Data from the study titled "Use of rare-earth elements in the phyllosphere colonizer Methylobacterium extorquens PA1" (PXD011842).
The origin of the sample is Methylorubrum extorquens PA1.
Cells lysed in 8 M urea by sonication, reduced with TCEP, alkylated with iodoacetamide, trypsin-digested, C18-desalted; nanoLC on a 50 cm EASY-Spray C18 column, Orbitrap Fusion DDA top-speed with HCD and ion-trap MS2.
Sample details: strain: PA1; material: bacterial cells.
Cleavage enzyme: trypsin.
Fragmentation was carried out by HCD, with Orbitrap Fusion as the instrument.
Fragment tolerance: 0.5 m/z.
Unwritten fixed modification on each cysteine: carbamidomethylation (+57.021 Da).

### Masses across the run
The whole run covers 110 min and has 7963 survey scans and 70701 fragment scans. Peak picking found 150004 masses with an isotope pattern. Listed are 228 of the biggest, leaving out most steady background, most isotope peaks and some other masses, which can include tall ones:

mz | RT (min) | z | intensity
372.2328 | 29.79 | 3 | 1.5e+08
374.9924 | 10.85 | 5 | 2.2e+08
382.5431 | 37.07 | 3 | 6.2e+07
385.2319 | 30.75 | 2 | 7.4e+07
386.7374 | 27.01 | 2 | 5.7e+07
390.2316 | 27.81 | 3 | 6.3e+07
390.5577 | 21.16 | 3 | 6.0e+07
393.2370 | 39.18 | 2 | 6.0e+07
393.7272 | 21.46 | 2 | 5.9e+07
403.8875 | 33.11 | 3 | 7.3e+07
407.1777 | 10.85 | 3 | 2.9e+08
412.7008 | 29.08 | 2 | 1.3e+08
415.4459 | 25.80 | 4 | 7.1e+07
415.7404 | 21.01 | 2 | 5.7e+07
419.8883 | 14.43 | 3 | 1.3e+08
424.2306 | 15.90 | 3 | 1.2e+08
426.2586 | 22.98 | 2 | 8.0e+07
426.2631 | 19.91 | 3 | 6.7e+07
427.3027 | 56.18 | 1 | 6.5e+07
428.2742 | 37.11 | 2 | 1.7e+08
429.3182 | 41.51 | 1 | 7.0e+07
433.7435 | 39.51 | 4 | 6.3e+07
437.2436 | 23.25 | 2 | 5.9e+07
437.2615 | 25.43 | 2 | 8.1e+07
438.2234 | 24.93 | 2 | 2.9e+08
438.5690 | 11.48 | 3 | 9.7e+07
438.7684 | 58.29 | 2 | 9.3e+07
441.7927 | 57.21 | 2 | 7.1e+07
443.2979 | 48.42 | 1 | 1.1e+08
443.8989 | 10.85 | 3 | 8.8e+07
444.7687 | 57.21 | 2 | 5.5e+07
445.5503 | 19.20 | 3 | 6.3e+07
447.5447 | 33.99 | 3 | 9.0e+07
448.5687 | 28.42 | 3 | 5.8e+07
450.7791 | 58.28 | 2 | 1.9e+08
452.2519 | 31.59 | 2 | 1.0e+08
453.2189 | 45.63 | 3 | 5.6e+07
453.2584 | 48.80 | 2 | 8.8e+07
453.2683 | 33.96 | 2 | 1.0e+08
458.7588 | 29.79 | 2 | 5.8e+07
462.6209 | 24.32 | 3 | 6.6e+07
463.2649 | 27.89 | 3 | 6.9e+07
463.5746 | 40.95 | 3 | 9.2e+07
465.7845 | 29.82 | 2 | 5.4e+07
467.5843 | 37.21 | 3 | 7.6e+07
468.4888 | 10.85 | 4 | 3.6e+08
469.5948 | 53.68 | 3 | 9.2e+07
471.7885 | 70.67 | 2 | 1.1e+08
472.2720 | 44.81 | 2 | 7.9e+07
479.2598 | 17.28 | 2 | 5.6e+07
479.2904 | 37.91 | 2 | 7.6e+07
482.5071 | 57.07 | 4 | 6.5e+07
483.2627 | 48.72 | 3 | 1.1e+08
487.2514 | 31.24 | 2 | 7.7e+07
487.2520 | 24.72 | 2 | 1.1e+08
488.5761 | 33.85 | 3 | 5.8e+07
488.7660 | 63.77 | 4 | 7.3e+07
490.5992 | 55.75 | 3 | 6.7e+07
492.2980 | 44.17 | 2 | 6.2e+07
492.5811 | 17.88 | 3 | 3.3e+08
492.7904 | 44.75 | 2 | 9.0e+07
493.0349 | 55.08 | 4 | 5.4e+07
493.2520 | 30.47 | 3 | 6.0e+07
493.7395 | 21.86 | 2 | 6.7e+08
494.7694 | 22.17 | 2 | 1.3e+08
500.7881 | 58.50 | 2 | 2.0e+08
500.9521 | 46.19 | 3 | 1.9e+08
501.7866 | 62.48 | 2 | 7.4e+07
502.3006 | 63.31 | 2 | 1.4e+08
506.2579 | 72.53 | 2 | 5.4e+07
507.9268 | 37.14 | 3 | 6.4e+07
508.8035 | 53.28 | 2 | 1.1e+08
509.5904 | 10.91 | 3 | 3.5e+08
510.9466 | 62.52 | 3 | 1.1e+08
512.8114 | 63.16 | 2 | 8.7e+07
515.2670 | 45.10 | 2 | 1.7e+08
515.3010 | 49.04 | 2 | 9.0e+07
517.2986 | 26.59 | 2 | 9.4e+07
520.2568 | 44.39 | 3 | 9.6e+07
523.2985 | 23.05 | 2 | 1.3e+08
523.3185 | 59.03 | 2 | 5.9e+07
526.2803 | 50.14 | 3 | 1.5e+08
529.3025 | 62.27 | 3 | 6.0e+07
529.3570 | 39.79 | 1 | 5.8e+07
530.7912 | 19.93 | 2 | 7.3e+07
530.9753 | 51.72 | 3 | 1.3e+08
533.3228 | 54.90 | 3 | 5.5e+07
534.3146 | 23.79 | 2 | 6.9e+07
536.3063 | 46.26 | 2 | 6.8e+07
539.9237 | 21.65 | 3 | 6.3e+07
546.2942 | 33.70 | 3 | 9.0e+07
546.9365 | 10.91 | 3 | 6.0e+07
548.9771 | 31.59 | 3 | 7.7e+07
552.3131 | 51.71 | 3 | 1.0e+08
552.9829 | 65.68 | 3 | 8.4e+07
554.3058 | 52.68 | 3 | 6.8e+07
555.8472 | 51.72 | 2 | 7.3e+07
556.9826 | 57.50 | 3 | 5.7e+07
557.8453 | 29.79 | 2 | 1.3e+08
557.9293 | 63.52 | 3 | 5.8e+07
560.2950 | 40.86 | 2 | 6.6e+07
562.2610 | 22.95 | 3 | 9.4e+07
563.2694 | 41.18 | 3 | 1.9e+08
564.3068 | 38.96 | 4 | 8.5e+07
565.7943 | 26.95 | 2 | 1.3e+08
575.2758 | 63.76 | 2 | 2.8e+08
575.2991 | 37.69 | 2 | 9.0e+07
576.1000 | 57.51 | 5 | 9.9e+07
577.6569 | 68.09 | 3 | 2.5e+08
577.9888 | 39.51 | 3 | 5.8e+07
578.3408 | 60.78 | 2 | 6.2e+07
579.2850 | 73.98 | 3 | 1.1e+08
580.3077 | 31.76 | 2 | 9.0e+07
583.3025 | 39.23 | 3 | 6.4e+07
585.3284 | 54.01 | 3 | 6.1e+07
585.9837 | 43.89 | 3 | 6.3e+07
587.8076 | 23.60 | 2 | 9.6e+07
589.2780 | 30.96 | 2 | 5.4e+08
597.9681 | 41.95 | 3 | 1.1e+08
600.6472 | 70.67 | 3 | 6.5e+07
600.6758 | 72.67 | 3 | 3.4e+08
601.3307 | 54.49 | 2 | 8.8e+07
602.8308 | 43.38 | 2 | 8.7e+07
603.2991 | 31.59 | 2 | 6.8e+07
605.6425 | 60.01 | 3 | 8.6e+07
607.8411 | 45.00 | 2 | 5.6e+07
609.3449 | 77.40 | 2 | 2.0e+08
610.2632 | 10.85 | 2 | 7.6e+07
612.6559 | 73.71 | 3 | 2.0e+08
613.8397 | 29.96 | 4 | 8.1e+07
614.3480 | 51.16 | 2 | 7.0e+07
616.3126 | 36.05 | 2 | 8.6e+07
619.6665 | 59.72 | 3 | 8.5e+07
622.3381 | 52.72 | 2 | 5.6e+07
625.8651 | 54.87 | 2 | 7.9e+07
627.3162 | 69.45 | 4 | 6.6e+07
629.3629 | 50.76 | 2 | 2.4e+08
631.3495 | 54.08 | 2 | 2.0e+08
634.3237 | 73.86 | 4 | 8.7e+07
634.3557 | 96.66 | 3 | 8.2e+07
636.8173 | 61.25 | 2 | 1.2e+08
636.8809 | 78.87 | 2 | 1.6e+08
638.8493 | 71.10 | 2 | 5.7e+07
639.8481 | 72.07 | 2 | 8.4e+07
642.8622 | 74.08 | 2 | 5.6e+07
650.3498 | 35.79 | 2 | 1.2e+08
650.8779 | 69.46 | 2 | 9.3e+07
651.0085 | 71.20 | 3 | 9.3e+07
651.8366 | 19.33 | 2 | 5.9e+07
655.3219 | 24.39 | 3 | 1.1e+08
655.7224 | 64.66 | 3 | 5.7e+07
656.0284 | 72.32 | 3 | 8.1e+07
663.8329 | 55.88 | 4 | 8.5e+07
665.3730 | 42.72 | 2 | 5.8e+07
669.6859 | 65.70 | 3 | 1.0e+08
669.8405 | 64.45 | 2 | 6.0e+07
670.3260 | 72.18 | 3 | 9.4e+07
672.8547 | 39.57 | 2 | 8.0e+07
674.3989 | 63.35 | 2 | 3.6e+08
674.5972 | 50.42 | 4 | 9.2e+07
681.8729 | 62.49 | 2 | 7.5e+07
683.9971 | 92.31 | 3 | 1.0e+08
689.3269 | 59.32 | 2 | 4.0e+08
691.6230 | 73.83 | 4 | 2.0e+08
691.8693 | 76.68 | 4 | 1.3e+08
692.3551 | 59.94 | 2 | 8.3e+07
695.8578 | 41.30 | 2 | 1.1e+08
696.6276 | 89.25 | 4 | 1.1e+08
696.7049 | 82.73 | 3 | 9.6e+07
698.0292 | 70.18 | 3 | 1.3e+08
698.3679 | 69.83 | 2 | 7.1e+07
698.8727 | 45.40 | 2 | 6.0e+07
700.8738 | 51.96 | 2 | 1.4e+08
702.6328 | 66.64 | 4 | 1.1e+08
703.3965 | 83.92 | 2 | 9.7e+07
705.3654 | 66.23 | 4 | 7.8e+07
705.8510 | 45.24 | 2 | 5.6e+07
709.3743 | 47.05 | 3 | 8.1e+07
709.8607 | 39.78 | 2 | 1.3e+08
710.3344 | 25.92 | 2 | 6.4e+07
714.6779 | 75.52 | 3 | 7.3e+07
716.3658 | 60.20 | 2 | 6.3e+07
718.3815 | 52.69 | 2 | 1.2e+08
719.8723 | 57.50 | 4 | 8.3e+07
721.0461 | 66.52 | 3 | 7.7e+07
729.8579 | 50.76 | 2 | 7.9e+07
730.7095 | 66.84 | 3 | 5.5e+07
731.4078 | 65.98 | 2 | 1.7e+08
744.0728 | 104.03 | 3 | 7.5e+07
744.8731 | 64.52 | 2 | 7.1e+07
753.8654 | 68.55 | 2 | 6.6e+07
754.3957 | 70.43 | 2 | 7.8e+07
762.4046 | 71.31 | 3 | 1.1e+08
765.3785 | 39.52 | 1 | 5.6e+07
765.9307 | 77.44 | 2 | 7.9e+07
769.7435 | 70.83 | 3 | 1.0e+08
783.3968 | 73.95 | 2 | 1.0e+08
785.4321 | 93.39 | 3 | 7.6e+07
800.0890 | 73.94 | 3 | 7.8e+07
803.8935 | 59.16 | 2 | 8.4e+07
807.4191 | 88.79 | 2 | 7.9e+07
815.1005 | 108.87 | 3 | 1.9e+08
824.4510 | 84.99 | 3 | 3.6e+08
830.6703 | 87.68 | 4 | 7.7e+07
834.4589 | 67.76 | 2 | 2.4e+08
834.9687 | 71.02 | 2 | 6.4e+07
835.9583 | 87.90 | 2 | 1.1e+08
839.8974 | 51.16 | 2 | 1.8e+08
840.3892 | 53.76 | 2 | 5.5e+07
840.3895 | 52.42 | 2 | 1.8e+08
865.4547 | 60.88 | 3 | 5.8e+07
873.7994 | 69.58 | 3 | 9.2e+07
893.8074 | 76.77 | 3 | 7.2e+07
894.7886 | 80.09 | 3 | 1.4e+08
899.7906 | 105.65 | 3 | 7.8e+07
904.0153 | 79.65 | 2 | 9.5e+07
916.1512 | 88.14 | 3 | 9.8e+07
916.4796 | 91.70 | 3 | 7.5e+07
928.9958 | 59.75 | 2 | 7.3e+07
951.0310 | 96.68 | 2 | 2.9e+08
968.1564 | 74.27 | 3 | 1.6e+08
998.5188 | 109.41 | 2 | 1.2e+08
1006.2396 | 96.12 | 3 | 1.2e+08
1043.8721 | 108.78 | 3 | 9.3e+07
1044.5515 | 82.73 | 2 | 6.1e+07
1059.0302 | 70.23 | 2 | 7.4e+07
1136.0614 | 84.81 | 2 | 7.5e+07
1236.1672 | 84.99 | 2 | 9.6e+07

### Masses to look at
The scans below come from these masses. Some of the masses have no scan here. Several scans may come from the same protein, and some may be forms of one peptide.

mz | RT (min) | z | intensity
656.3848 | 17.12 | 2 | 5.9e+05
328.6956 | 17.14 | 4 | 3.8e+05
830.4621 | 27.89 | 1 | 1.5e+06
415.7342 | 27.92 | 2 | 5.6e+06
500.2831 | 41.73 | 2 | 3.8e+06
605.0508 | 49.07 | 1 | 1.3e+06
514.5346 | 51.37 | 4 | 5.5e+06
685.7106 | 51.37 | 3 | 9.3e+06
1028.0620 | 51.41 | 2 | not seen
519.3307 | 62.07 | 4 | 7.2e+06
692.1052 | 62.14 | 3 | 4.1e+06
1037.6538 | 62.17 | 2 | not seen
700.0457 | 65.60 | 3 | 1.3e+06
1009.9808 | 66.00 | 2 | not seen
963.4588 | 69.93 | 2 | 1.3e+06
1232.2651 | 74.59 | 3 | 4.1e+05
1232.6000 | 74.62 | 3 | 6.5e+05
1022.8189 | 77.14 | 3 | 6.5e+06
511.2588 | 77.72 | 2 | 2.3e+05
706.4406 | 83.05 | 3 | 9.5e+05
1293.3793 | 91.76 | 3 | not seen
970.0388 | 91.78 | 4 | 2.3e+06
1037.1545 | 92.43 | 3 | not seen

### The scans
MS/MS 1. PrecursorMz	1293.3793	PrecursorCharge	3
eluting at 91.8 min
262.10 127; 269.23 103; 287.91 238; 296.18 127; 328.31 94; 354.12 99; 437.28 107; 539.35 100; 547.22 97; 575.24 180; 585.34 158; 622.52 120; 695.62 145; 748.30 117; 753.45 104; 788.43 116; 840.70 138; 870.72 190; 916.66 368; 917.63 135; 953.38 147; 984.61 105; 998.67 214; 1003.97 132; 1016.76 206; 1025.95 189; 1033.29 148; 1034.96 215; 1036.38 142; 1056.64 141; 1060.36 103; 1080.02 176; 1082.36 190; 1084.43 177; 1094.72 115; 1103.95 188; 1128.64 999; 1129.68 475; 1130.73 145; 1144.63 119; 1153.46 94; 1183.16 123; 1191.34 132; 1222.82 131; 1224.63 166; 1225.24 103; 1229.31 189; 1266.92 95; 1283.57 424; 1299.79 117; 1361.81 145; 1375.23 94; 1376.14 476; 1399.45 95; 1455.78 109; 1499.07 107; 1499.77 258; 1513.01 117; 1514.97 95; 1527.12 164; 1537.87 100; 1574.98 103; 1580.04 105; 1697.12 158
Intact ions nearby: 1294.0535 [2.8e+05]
Ions assigned: b3-H2O at 296.18; b6 at 585.34; b10 at 984.61; b20++ at 1034.96; y12 at 1128.64; y12 13C at 1129.68; y37+++ at 1222.82; y13-NH3 or y25-H2O++ at 1224.63; b13 at 1299.79; b27++ at 1376.14; y16 at 1499.07; a15 at 1499.77
Possible identities: {"VLTEAAVN[Deamidated]GKVDTLDGLKENVIVGSLIPAGTGSLAADIR": 0.30, "another sequence or form": 0.70}
From: DNA-directed RNA polymerase subunit beta' (rpoC, A9W8N9, Methylorubrum extorquens), if the peptide is right

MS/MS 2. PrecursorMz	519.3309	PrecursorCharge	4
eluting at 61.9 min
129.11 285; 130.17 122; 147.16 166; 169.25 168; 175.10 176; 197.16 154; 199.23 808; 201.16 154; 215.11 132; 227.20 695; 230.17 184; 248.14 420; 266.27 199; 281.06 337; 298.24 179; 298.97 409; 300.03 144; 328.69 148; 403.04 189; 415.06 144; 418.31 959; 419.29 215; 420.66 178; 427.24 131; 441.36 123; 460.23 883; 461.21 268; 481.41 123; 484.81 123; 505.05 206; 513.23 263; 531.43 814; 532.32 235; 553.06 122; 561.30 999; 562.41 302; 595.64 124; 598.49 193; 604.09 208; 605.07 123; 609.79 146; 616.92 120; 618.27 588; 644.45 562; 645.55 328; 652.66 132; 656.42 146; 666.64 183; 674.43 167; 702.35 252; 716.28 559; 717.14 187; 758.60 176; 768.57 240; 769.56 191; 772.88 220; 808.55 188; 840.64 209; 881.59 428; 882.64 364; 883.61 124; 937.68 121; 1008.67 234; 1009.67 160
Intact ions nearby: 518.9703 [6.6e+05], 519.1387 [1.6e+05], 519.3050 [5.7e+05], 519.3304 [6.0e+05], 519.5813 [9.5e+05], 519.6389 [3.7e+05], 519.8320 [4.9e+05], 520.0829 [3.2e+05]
Ions assigned: y1-H2O at 129.11; y1 at 147.16; a2 at 199.23; b2 at 227.20; y2-H2O at 230.17; y2 at 248.14; y5++ at 266.27; b3 at 298.24; y4 at 418.31; b4 at 427.24; y5 at 531.43; y5 13C at 532.32; b12++ at 618.27; y6 at 644.45; b13++ at 666.64; b14++ at 716.28; y8 at 840.64
Possible identities: {"LLAEGKKPIQGVPVLLGITK": 0.99}
From: DNA-directed RNA polymerase subunit beta' (rpoC, A9W8N9, Methylorubrum extorquens)

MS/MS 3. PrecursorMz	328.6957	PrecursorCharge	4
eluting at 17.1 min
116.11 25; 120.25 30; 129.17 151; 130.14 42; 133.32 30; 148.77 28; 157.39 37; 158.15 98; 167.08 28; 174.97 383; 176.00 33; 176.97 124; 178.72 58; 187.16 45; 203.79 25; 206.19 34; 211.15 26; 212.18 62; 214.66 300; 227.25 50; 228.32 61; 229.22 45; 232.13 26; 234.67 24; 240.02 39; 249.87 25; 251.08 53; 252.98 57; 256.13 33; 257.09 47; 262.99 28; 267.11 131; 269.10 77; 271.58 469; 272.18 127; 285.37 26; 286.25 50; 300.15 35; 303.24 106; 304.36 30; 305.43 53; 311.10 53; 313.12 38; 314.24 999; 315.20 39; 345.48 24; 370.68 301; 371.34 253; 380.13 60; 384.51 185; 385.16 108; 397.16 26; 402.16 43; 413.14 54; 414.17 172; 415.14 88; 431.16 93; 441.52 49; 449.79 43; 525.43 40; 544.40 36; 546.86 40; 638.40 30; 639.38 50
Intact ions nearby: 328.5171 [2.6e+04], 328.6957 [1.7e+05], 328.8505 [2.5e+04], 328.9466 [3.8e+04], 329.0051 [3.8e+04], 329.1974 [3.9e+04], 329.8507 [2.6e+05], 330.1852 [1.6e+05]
Ions assigned: a1 at 129.17; y1-NH3 at 158.15; y1 at 174.97; b3++ at 214.66; b4++ at 271.58; y2 at 303.24; b2 at 313.12; b6++ at 384.51; y3-NH3 at 414.17; y3 at 431.16; y4 at 544.40
Possible identities: {"RRDNLILQQR": 0.99}
From: DNA-directed RNA polymerase subunit beta' (rpoC, A9W8N9, Methylorubrum extorquens)

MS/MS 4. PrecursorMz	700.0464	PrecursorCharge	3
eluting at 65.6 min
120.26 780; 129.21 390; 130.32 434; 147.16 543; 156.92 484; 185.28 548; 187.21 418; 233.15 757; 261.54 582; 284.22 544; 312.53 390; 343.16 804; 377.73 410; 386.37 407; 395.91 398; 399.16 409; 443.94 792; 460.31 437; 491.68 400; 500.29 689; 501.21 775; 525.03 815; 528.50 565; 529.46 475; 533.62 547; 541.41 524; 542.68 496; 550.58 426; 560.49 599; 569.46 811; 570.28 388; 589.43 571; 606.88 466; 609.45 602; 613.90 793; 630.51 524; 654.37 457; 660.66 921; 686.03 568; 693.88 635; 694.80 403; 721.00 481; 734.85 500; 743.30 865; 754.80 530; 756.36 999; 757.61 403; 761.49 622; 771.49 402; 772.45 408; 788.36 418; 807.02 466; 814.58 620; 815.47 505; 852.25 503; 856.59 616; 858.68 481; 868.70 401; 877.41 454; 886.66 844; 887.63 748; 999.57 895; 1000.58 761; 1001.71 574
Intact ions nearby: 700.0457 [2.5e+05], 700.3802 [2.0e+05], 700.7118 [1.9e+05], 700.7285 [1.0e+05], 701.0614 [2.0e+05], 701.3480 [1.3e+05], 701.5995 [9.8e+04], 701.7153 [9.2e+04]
Ions assigned: y1 at 147.16; y3 at 343.16; b4 at 460.31; y9++ at 500.29; y5 at 528.50; b10++ at 550.58; b7 or y14++ at 756.36; y7 at 771.49; b15++ at 814.58; y8 at 886.66; y9 at 999.57
Possible identities: {"[Carbamyl]-TSDLKPAMLVLDQDGKPVK": 0.80, "another sequence or form": 0.20}
From: DNA-directed RNA polymerase subunit beta' (rpoC, A9W8N9, Methylorubrum extorquens), if the peptide is right

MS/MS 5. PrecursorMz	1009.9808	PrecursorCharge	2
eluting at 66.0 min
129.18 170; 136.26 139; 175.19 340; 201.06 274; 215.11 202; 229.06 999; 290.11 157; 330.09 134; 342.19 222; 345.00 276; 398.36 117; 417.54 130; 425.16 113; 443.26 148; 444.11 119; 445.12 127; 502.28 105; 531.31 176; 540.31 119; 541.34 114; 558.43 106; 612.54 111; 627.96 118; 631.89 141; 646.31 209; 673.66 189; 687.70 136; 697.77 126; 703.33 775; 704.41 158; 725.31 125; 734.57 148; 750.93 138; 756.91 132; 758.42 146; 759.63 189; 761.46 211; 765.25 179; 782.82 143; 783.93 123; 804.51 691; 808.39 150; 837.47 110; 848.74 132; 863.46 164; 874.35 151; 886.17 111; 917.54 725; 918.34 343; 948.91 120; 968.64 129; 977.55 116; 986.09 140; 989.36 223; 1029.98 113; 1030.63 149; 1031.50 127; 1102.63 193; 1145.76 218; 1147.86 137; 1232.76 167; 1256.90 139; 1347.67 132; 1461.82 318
Ions assigned: y1 at 175.19; a2 at 201.06; b2 at 229.06; y2 at 290.11; b3 at 342.19; b4-H2O at 425.16; b4 at 443.26; y4 at 531.31; b5-H2O at 540.31; b5 at 558.43; y5 at 646.31; y6 at 703.33; y6 13C at 704.41; y7 at 804.51; b9 at 874.35; y8 at 917.54; b10 at 989.36; y9 at 1030.63; b11 at 1102.63; y10 at 1145.76; y11 at 1232.76; y12 at 1347.67; y14 at 1461.82
Possible identities: {"VEITDGGDSDILTGDQIDR": 0.99}
From: DNA-directed RNA polymerase subunit beta' (rpoC, A9W8N9, Methylorubrum extorquens)

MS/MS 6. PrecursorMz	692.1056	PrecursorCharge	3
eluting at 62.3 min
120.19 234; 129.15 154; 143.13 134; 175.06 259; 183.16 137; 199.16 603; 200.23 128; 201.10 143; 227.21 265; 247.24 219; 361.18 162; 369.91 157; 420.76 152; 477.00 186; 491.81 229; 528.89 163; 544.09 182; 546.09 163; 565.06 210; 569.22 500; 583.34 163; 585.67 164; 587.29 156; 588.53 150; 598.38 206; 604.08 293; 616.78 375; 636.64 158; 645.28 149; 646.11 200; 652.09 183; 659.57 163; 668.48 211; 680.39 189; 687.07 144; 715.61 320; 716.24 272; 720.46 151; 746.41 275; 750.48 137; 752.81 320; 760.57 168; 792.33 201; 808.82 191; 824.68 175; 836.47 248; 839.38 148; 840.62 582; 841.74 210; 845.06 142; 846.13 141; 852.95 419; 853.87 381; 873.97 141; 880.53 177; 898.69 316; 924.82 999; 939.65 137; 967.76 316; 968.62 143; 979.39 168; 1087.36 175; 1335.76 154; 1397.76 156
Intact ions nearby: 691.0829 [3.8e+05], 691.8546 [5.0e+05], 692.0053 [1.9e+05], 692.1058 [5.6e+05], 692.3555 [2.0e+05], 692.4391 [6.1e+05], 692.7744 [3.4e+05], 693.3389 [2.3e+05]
Ions assigned: y1-H2O at 129.15; a2 at 199.16; b2 at 227.21; y3 at 361.18; y8++ at 420.76; y18+++ at 616.78; b14++ at 715.61; y16++ at 824.68; y8 at 840.62; y8 13C at 841.74; y18++ at 924.82; y9 at 939.65
Possible identities: {"LLAEGKKPIQGVPVLLGITK": 0.90}
From: DNA-directed RNA polymerase subunit beta' (rpoC, A9W8N9, Methylorubrum extorquens)

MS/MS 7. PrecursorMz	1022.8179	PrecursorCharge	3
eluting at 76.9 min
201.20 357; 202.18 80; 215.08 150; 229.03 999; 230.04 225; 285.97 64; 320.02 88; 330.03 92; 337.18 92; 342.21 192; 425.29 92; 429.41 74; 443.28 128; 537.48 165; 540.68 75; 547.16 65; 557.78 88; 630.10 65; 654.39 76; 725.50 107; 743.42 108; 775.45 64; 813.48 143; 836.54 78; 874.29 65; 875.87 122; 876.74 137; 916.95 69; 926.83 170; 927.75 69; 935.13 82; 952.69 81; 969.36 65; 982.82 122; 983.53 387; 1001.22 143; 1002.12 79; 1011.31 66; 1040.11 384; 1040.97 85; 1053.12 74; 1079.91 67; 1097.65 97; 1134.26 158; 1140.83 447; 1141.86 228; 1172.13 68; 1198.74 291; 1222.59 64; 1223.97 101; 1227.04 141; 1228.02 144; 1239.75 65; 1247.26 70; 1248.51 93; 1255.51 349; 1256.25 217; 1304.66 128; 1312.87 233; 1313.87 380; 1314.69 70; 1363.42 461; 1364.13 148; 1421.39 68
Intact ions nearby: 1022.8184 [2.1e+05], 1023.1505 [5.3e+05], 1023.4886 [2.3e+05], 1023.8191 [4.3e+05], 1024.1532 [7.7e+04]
Against scan 5, this peptide measures about 1047.48 Da heavier. Recurring here: scan 5's b2, b3, b4 and b9. Shifted by that mass: that scan's y1 to 1222.59 (y10 here).
Ions assigned: a2 at 201.20; b2 at 229.03; b3 at 342.21; b4-H2O at 425.29; b4 at 443.28; y4 at 537.48; b7-H2O at 654.39; y7 at 836.54; b9 at 874.29; y15++ at 875.87; y16++ at 926.83; y17++ at 982.82; b19++ at 1001.22; y20++ at 1140.83; y10 at 1222.59; y22++ at 1227.04; y23++ at 1255.51; y24++ at 1312.87; y25++ at 1363.42
Possible identities: {"VEITDGGDSDILTGDQIDRTELADFNEK": 0.99}
From: DNA-directed RNA polymerase subunit beta' (rpoC, A9W8N9, Methylorubrum extorquens)

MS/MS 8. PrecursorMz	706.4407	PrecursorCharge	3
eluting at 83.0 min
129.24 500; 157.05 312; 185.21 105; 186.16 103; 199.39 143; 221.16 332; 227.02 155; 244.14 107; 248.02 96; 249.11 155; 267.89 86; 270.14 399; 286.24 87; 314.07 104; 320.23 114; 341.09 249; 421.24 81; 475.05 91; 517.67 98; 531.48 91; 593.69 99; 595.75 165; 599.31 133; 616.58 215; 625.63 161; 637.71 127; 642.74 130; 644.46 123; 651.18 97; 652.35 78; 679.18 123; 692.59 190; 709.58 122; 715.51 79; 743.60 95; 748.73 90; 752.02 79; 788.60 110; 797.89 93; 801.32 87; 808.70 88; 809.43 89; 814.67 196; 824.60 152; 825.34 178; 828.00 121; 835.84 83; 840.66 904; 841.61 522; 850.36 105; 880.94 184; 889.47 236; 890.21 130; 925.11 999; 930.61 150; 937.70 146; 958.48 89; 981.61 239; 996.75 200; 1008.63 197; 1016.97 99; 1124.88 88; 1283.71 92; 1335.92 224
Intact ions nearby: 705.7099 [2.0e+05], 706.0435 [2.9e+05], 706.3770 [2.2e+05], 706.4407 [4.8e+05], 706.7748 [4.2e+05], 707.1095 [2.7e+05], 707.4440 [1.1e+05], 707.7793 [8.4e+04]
Relative to scan 6, this peptide measures about 43.01 Da heavier. Recurring here: scan 6's y8 and y16++. Shifted by that mass: that scan's b2 to 270.14.
Ions assigned: a1 or y1-H2O at 129.24; b1 at 157.05; y2 at 248.02; b2 at 270.14; b3 at 341.09; y5 at 531.48; y6 at 644.46; y7 at 743.60; y16++ at 824.60; y8 at 840.66; y8 13C at 841.61; y17++ at 889.47; y10 at 996.75; y11 at 1124.88
Possible identities: {"[Carbamyl]-LLAEGKKPIQGVPVLLGITK": 0.90}
From: DNA-directed RNA polymerase subunit beta' (rpoC, A9W8N9, Methylorubrum extorquens)

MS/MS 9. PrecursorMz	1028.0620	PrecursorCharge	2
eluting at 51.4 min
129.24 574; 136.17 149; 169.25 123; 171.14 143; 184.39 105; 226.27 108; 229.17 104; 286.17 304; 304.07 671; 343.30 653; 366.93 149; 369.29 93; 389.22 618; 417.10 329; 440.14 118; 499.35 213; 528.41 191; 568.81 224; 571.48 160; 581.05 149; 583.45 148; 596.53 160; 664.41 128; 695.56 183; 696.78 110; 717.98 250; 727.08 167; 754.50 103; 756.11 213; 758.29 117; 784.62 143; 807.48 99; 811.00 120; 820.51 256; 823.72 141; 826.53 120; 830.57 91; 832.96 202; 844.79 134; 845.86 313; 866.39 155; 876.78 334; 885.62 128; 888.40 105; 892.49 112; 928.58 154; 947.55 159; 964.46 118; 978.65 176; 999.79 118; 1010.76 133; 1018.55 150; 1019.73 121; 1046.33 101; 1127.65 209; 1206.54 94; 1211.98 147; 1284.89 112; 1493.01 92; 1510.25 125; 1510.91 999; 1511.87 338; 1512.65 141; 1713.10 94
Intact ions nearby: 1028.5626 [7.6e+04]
Ions assigned: y1-H2O at 129.24; b2-H2O at 171.14; y2-NH3 at 229.17; b3-H2O at 286.17; b3 at 304.07; y3 at 343.30; a4 at 389.22; b4 at 417.10; y5 at 528.41; b7-H2O at 695.56; y7-NH3 at 754.50; y14++ at 756.11; b8-H2O at 826.53; y16++ at 876.78; y14 at 1510.91; y14 13C at 1511.87
Possible identities: {"TSDLKPAMLVLDQDGKPVK": 0.90}
From: DNA-directed RNA polymerase subunit beta' (rpoC, A9W8N9, Methylorubrum extorquens)

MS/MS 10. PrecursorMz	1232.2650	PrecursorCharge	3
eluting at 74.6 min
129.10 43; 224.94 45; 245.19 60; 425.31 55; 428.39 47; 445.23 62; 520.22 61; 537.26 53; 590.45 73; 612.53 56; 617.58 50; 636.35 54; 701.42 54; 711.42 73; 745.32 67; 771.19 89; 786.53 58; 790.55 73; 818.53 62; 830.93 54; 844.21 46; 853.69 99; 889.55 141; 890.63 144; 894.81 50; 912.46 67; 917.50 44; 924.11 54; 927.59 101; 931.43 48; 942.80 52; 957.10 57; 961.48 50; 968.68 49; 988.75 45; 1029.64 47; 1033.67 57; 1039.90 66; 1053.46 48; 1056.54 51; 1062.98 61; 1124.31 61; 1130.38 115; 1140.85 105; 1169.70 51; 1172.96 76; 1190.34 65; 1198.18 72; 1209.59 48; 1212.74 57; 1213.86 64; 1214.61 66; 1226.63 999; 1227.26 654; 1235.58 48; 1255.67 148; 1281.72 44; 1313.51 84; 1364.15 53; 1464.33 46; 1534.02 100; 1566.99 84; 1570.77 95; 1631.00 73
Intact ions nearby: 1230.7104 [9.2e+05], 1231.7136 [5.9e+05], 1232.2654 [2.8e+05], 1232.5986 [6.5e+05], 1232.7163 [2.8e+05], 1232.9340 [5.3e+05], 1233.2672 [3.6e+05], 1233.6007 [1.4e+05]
Ions assigned: y1-H2O at 129.10; y4-NH3 at 520.22; y4 at 537.26; b6-NH3 at 711.42; y20++ or b31+++ at 1140.85; y21++ at 1198.18; y28++ at 1534.02; b29-H2O++ at 1570.77
Possible identities: {"QMLQKVEITDGGDSDILTGDQIDRTELADFNEK": 0.60, "another sequence or form": 0.40}
From: DNA-directed RNA polymerase subunit beta' (rpoC, A9W8N9, Methylorubrum extorquens), if the peptide is right

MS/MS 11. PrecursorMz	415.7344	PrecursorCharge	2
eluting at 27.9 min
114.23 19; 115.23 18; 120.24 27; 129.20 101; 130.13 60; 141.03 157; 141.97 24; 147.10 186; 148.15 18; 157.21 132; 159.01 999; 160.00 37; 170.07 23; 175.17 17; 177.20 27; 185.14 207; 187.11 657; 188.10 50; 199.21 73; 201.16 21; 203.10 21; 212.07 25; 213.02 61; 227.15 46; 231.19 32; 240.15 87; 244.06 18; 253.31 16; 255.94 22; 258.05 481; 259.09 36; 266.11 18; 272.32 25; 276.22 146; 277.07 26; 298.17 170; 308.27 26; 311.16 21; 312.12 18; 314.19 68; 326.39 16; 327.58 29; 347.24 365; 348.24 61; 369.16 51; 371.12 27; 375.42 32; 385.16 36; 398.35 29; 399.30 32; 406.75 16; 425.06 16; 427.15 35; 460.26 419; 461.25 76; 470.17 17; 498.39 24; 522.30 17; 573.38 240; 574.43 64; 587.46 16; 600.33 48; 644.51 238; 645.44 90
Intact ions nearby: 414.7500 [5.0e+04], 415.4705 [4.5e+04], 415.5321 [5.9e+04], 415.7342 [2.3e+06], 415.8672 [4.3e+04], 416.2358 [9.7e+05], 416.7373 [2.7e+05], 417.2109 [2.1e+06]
Ions assigned: y1-H2O at 129.20; y1 at 147.10; a2 at 159.01; b2 at 187.11; b3-H2O at 240.15; b3 at 258.05; y2 at 276.22; y3 at 347.24; y4 at 460.26; y4 13C at 461.25; y5 at 573.38; y5 13C at 574.43; y6 at 644.51; y6 13C at 645.44
Possible identities: {"DAAIIAEK": 0.99}
From: DNA-directed RNA polymerase subunit beta' (rpoC, A9W8N9, Methylorubrum extorquens)

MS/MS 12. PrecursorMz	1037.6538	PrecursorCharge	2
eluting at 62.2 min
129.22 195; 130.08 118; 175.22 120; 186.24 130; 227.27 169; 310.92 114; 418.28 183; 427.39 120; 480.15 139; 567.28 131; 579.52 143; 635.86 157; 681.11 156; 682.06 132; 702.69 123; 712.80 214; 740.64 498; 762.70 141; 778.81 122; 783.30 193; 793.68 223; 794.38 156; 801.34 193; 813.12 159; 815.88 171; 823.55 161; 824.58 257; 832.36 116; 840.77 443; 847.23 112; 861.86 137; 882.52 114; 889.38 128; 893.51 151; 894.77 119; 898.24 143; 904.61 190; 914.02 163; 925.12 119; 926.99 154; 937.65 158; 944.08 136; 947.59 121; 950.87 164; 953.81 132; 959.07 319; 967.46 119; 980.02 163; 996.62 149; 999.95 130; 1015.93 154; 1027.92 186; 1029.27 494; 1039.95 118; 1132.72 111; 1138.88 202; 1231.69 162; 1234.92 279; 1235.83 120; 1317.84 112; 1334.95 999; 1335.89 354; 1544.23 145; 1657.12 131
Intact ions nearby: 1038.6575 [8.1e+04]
Same neutral mass as scan 2, at another charge and at about the same time. Recurring here: scan 2's b2, b4, y4 and y8.
Ions assigned: y1-H2O at 129.22; b2 at 227.27; y4 at 418.28; b4 at 427.39; b7 at 740.64; y8 at 840.77; y17++ at 889.38; b9 at 950.87; y10 at 996.62; b12 at 1234.92; b12 13C at 1235.83; y13 at 1334.95; y13 13C at 1335.89; b15 at 1544.23; b16 at 1657.12
Possible identities: {"LLAEGKKPIQGVPVLLGITK": 0.99}
From: DNA-directed RNA polymerase subunit beta' (rpoC, A9W8N9, Methylorubrum extorquens)

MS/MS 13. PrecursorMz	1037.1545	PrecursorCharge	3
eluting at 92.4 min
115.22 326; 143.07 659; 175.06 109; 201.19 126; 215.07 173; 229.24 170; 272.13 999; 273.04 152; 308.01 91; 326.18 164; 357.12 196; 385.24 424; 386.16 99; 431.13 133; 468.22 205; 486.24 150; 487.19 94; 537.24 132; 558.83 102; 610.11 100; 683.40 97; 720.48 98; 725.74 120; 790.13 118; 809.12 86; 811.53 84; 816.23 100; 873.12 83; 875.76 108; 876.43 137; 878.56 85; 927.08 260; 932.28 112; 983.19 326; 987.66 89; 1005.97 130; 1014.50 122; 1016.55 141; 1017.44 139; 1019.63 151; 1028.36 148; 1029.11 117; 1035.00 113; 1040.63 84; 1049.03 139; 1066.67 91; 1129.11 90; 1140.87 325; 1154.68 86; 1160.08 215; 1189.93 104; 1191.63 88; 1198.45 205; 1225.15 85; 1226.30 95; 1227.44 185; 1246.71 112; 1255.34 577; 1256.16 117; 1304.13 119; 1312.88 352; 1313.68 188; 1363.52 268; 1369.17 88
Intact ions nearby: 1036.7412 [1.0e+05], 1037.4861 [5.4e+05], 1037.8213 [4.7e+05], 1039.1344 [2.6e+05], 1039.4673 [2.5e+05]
Compared with scan 7, the neutral mass is about 43.01 Da heavier. Shared peaks include that scan's y4, y17++, y20++, y23++, y24++ and y25++. Shifted by that mass: scan 7's b2 to 272.13, b3 to 385.24, b4 to 486.24.
Ions assigned: a1 at 115.22; b1 at 143.07; b2 at 272.13; a3 at 357.12; b3 at 385.24; b3 13C at 386.16; b4-H2O at 468.22; b4 at 486.24; y4 at 537.24; y13++ at 790.13; y24+++ or y15++ at 875.76; y17++ at 983.19; y9 at 1066.67; y20++ at 1140.87; y21++ at 1198.45; y23++ at 1255.34; y24++ at 1312.88; y25++ at 1363.52
Possible identities: {"[Carbamyl]-VEITDGGDSDILTGDQIDRTELADFNEK": 0.90}
From: DNA-directed RNA polymerase subunit beta' (rpoC, A9W8N9, Methylorubrum extorquens)

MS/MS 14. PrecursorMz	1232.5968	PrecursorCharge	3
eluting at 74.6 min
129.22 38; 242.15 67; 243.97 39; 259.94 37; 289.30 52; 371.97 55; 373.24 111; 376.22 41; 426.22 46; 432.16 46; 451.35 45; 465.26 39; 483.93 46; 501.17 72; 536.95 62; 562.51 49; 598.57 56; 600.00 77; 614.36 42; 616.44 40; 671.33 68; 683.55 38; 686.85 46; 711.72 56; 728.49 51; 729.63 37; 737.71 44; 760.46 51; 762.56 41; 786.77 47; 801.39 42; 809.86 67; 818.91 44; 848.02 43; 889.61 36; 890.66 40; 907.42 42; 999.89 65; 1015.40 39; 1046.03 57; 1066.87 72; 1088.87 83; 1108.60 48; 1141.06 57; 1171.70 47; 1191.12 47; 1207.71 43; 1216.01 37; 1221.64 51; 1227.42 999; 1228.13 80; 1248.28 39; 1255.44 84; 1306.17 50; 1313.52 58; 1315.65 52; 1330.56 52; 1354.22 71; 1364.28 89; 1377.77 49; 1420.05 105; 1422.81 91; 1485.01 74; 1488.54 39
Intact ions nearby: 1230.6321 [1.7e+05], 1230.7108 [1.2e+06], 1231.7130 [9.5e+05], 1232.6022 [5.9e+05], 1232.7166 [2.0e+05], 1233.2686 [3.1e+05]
Ions assigned: b2-H2O at 242.15; b2 at 259.94; b3 at 373.24; b4 at 501.17; b6 at 728.49; y14++ at 848.02; y19-H2O++ or y19-NH3++ at 1088.87; y22++ at 1227.42; y23++ at 1255.44; b24++ at 1315.65; y26++ at 1420.05
Possible identities: {"QMLQKVEITDGGDSDILTGDQ[Deamidated]IDRTELADFNEK": 0.20, "QMLQKVEITDGGDSDILTGDQIDRTELADFNEK at M+1": 0.05, "another sequence or form": 0.75}
From: DNA-directed RNA polymerase subunit beta' (rpoC, A9W8N9, Methylorubrum extorquens), if the peptide is right

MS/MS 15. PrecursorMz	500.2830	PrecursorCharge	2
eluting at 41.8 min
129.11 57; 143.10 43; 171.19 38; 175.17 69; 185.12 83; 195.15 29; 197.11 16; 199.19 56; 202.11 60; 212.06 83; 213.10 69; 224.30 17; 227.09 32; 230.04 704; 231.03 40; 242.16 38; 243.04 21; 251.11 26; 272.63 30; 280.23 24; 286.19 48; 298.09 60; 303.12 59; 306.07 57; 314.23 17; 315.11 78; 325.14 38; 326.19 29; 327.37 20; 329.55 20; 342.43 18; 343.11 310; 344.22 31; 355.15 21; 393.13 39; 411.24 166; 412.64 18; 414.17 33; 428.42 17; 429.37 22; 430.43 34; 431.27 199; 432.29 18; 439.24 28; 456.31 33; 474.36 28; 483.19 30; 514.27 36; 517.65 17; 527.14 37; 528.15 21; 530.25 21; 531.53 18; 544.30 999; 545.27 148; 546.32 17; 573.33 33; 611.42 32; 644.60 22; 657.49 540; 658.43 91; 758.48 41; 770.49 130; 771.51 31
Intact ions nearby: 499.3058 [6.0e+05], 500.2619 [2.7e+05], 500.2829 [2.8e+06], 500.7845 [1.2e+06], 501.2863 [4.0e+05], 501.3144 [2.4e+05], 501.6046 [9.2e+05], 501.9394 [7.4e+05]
Compared with scan 3, this peptide measures about 312.20 Da lighter. Shared peaks include that scan's y1, y2, y3 and y4.
Ions assigned: y1 at 175.17; a2 at 202.11; b2-H2O at 212.06; b2 at 230.04; y2-NH3 at 286.19; y2 at 303.12; a3 at 315.11; b3-H2O at 325.14; b3 at 343.11; y3-NH3 at 414.17; y3 at 431.27; y3 13C at 432.29; b4-NH3 at 439.24; b4 at 456.31; y4 at 544.30; y4 13C at 545.27; y5 at 657.49; y5 13C at 658.43; y6 at 770.49; y6 13C at 771.51
Possible identities: {"DNLILQQR": 0.99}
From: DNA-directed RNA polymerase subunit beta' (rpoC, A9W8N9, Methylorubrum extorquens)

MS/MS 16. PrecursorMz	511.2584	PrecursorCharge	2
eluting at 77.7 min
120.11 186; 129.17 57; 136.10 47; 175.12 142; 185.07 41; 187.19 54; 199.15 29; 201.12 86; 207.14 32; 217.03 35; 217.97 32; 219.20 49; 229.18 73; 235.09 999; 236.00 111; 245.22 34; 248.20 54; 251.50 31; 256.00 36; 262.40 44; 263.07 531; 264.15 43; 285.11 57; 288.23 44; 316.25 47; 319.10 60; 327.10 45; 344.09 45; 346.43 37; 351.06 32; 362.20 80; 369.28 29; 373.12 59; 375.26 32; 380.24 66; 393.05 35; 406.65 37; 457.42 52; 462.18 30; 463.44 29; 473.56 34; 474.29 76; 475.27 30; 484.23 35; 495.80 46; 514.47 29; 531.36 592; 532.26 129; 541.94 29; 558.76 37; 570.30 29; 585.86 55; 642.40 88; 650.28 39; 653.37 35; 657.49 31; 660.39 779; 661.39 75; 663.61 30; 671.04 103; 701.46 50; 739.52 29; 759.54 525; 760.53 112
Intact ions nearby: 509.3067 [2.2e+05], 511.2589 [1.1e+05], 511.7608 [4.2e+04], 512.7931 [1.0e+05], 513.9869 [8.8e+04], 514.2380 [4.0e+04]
Ions assigned: imm F at 120.11; y1 at 175.12; a2 at 235.09; b2 at 263.07; y2 at 288.23; b3-H2O at 344.09; b3 at 362.20; y3 at 474.29; y3 13C at 475.27; y4 at 531.36; y4 13C at 532.26; y5-H2O at 642.40; y5 at 660.39; y5 13C at 661.39; y6 at 759.54; y6 13C at 760.53
Possible identities: {"DFVEGWLR": 0.99}
From: Riboflavin biosynthesis protein (KEC54_02015, A0AAX3WIU7, Methylorubrum extorquens)

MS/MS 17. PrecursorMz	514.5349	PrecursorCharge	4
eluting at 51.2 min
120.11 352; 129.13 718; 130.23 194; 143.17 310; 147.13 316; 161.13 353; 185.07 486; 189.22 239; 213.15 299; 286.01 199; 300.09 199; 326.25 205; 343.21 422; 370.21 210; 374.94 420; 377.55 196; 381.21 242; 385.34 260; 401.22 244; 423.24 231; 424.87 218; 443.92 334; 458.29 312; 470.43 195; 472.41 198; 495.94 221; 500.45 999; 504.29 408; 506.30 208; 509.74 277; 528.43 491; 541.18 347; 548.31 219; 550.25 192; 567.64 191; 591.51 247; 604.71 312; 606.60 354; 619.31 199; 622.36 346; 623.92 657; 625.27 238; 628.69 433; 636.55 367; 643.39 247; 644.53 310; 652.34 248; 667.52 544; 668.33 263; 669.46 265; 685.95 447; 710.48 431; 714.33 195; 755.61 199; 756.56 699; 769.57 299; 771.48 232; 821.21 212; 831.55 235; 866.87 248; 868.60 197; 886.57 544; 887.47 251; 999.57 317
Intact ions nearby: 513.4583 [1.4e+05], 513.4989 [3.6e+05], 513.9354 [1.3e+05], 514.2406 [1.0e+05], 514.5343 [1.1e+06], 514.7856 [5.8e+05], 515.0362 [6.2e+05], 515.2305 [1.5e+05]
Ions assigned: y1-H2O at 129.13; y1 at 147.13; a2 at 161.13; b2 at 189.22; y3-NH3 at 326.25; y3 at 343.21; y8++ at 443.92; b9-H2O++ at 470.43; y9++ at 500.45; y14+++ at 504.29; y5 at 528.43; y10++ at 550.25; y11++ at 606.60; y6 at 643.39; y18+++ at 652.34; y7 at 771.48; y8 at 886.57; y8 13C at 887.47; y9 at 999.57
Possible identities: {"TSDLKPAMLVLDQDGKPVK": 0.99}
From: DNA-directed RNA polymerase subunit beta' (rpoC, A9W8N9, Methylorubrum extorquens)

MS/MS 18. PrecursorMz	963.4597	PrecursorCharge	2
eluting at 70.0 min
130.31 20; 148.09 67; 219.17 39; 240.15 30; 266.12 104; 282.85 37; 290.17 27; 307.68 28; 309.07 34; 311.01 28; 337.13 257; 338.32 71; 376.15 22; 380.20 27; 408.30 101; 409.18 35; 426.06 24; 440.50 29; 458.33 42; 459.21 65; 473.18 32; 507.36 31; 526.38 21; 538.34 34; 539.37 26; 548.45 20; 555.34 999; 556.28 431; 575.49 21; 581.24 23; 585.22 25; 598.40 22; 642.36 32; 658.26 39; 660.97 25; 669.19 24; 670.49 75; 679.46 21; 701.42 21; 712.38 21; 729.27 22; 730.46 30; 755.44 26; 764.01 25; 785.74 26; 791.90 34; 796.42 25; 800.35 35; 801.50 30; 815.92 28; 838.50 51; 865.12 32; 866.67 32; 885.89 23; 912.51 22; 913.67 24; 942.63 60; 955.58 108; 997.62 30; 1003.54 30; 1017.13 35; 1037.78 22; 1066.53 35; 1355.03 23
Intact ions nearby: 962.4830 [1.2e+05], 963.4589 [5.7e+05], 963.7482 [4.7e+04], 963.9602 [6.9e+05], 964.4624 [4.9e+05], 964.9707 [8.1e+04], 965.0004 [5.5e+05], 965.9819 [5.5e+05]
Ions assigned: y1 at 148.09; y2 at 219.17; y3 at 290.17; y5 at 458.33; b5 at 473.18; b6-H2O at 526.38; y6 at 555.34; y6 13C at 556.28; b7 at 658.26; a8 at 701.42; b8-NH3 at 712.38; b8 at 729.27; b9 at 800.35; y10 at 997.62
Possible identities: {"SAENAANAAELSELPPAAAE": 0.99}
From: DNA-directed RNA polymerase subunit beta' (rpoC, A9W8N9, Methylorubrum extorquens)

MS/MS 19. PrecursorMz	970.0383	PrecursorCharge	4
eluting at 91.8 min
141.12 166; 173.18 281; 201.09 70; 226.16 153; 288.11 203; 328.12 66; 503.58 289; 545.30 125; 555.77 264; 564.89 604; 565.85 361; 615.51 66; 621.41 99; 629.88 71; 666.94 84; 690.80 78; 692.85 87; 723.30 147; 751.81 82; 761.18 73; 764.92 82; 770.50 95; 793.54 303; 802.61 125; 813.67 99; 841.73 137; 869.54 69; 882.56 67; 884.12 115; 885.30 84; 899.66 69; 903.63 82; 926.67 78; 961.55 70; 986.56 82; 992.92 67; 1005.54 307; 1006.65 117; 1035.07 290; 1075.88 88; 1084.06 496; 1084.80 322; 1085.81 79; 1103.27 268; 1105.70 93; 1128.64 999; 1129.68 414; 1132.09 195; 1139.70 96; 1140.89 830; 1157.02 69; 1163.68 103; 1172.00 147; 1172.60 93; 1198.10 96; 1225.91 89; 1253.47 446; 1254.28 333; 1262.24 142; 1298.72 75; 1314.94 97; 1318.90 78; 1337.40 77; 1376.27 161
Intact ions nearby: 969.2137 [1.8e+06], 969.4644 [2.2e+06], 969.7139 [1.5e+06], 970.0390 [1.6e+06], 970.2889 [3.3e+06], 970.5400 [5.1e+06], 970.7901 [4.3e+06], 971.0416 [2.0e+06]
Ions assigned: y2 at 288.11; y5 at 545.30; y12++ at 564.89; y13++ at 621.41; b21+++ at 723.30; a8 at 770.50; y8 at 802.61; y9 at 903.63; b21++ at 1084.06; y12 at 1128.64; y12 13C at 1129.68; b22-NH3++ or b22-H2O++ at 1132.09; b22++ at 1140.89; b25-H2O++ at 1253.47; b25++ at 1262.24; b13 at 1298.72; b26++ at 1318.90
Possible identities: {"VLTEAAVNGKVDTLDGLKENVIVGSLIPAGTGSLAADIR": 0.90}
From: DNA-directed RNA polymerase subunit beta' (rpoC, A9W8N9, Methylorubrum extorquens)

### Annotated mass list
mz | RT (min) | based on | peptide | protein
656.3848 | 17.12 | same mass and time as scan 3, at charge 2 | RRDNLILQQR | rpoC
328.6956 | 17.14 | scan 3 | RRDNLILQQR | rpoC
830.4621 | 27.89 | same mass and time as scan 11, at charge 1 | DAAIIAEK | rpoC
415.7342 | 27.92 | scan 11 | DAAIIAEK | rpoC
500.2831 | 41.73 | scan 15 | DNLILQQR | rpoC
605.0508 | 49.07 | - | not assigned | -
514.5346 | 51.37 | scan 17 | TSDLKPAMLVLDQDGKPVK | rpoC
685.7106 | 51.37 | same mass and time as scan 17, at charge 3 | TSDLKPAMLVLDQDGKPVK | rpoC
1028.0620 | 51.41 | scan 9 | TSDLKPAMLVLDQDGKPVK | rpoC
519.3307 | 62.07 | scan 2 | LLAEGKKPIQGVPVLLGITK | rpoC
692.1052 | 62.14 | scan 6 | LLAEGKKPIQGVPVLLGITK | rpoC
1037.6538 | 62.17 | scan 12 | LLAEGKKPIQGVPVLLGITK | rpoC
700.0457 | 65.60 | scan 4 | [Carbamyl]-TSDLKPAMLVLDQDGKPVK (uncertain) | rpoC, if the peptide is right
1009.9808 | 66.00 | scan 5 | VEITDGGDSDILTGDQIDR | rpoC
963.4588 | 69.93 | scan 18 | SAENAANAAELSELPPAAAE | rpoC
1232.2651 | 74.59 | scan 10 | QMLQKVEITDGGDSDILTGDQIDRTELADFNEK (uncertain) | rpoC, if the peptide is right
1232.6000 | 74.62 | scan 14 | QMLQKVEITDGGDSDILTGDQ[Deamidated]IDRTELADFNEK (only a guess) | rpoC, if the peptide is right
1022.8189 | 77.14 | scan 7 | VEITDGGDSDILTGDQIDRTELADFNEK | rpoC
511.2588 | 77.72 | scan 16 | DFVEGWLR | Riboflavin biosynthesis protein (A0AAX3WIU7)
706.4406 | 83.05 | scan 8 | [Carbamyl]-LLAEGKKPIQGVPVLLGITK | rpoC
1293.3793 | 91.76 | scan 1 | VLTEAAVN[Deamidated]GKVDTLDGLKENVIVGSLIPAGTGSLAADIR (only a guess) | rpoC, if the peptide is right
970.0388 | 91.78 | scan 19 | VLTEAAVNGKVDTLDGLKENVIVGSLIPAGTGSLAADIR | rpoC
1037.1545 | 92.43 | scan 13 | [Carbamyl]-VEITDGGDSDILTGDQIDRTELADFNEK | rpoC

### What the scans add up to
- Scans 2, 3, 5, 6, 7, 8, 9, 11, 12, 13, 15, 17, 18 and 19: 9 peptides of DNA-directed RNA polymerase subunit beta' (rpoC, A9W8N9, Methylorubrum extorquens). These scans cover residues 1074-1092, 1154-1161, 1266-1313, 1333-1371 and 1376-1405 of its 1405 residues. Scans 1, 4, 10 and 14 may belong here too.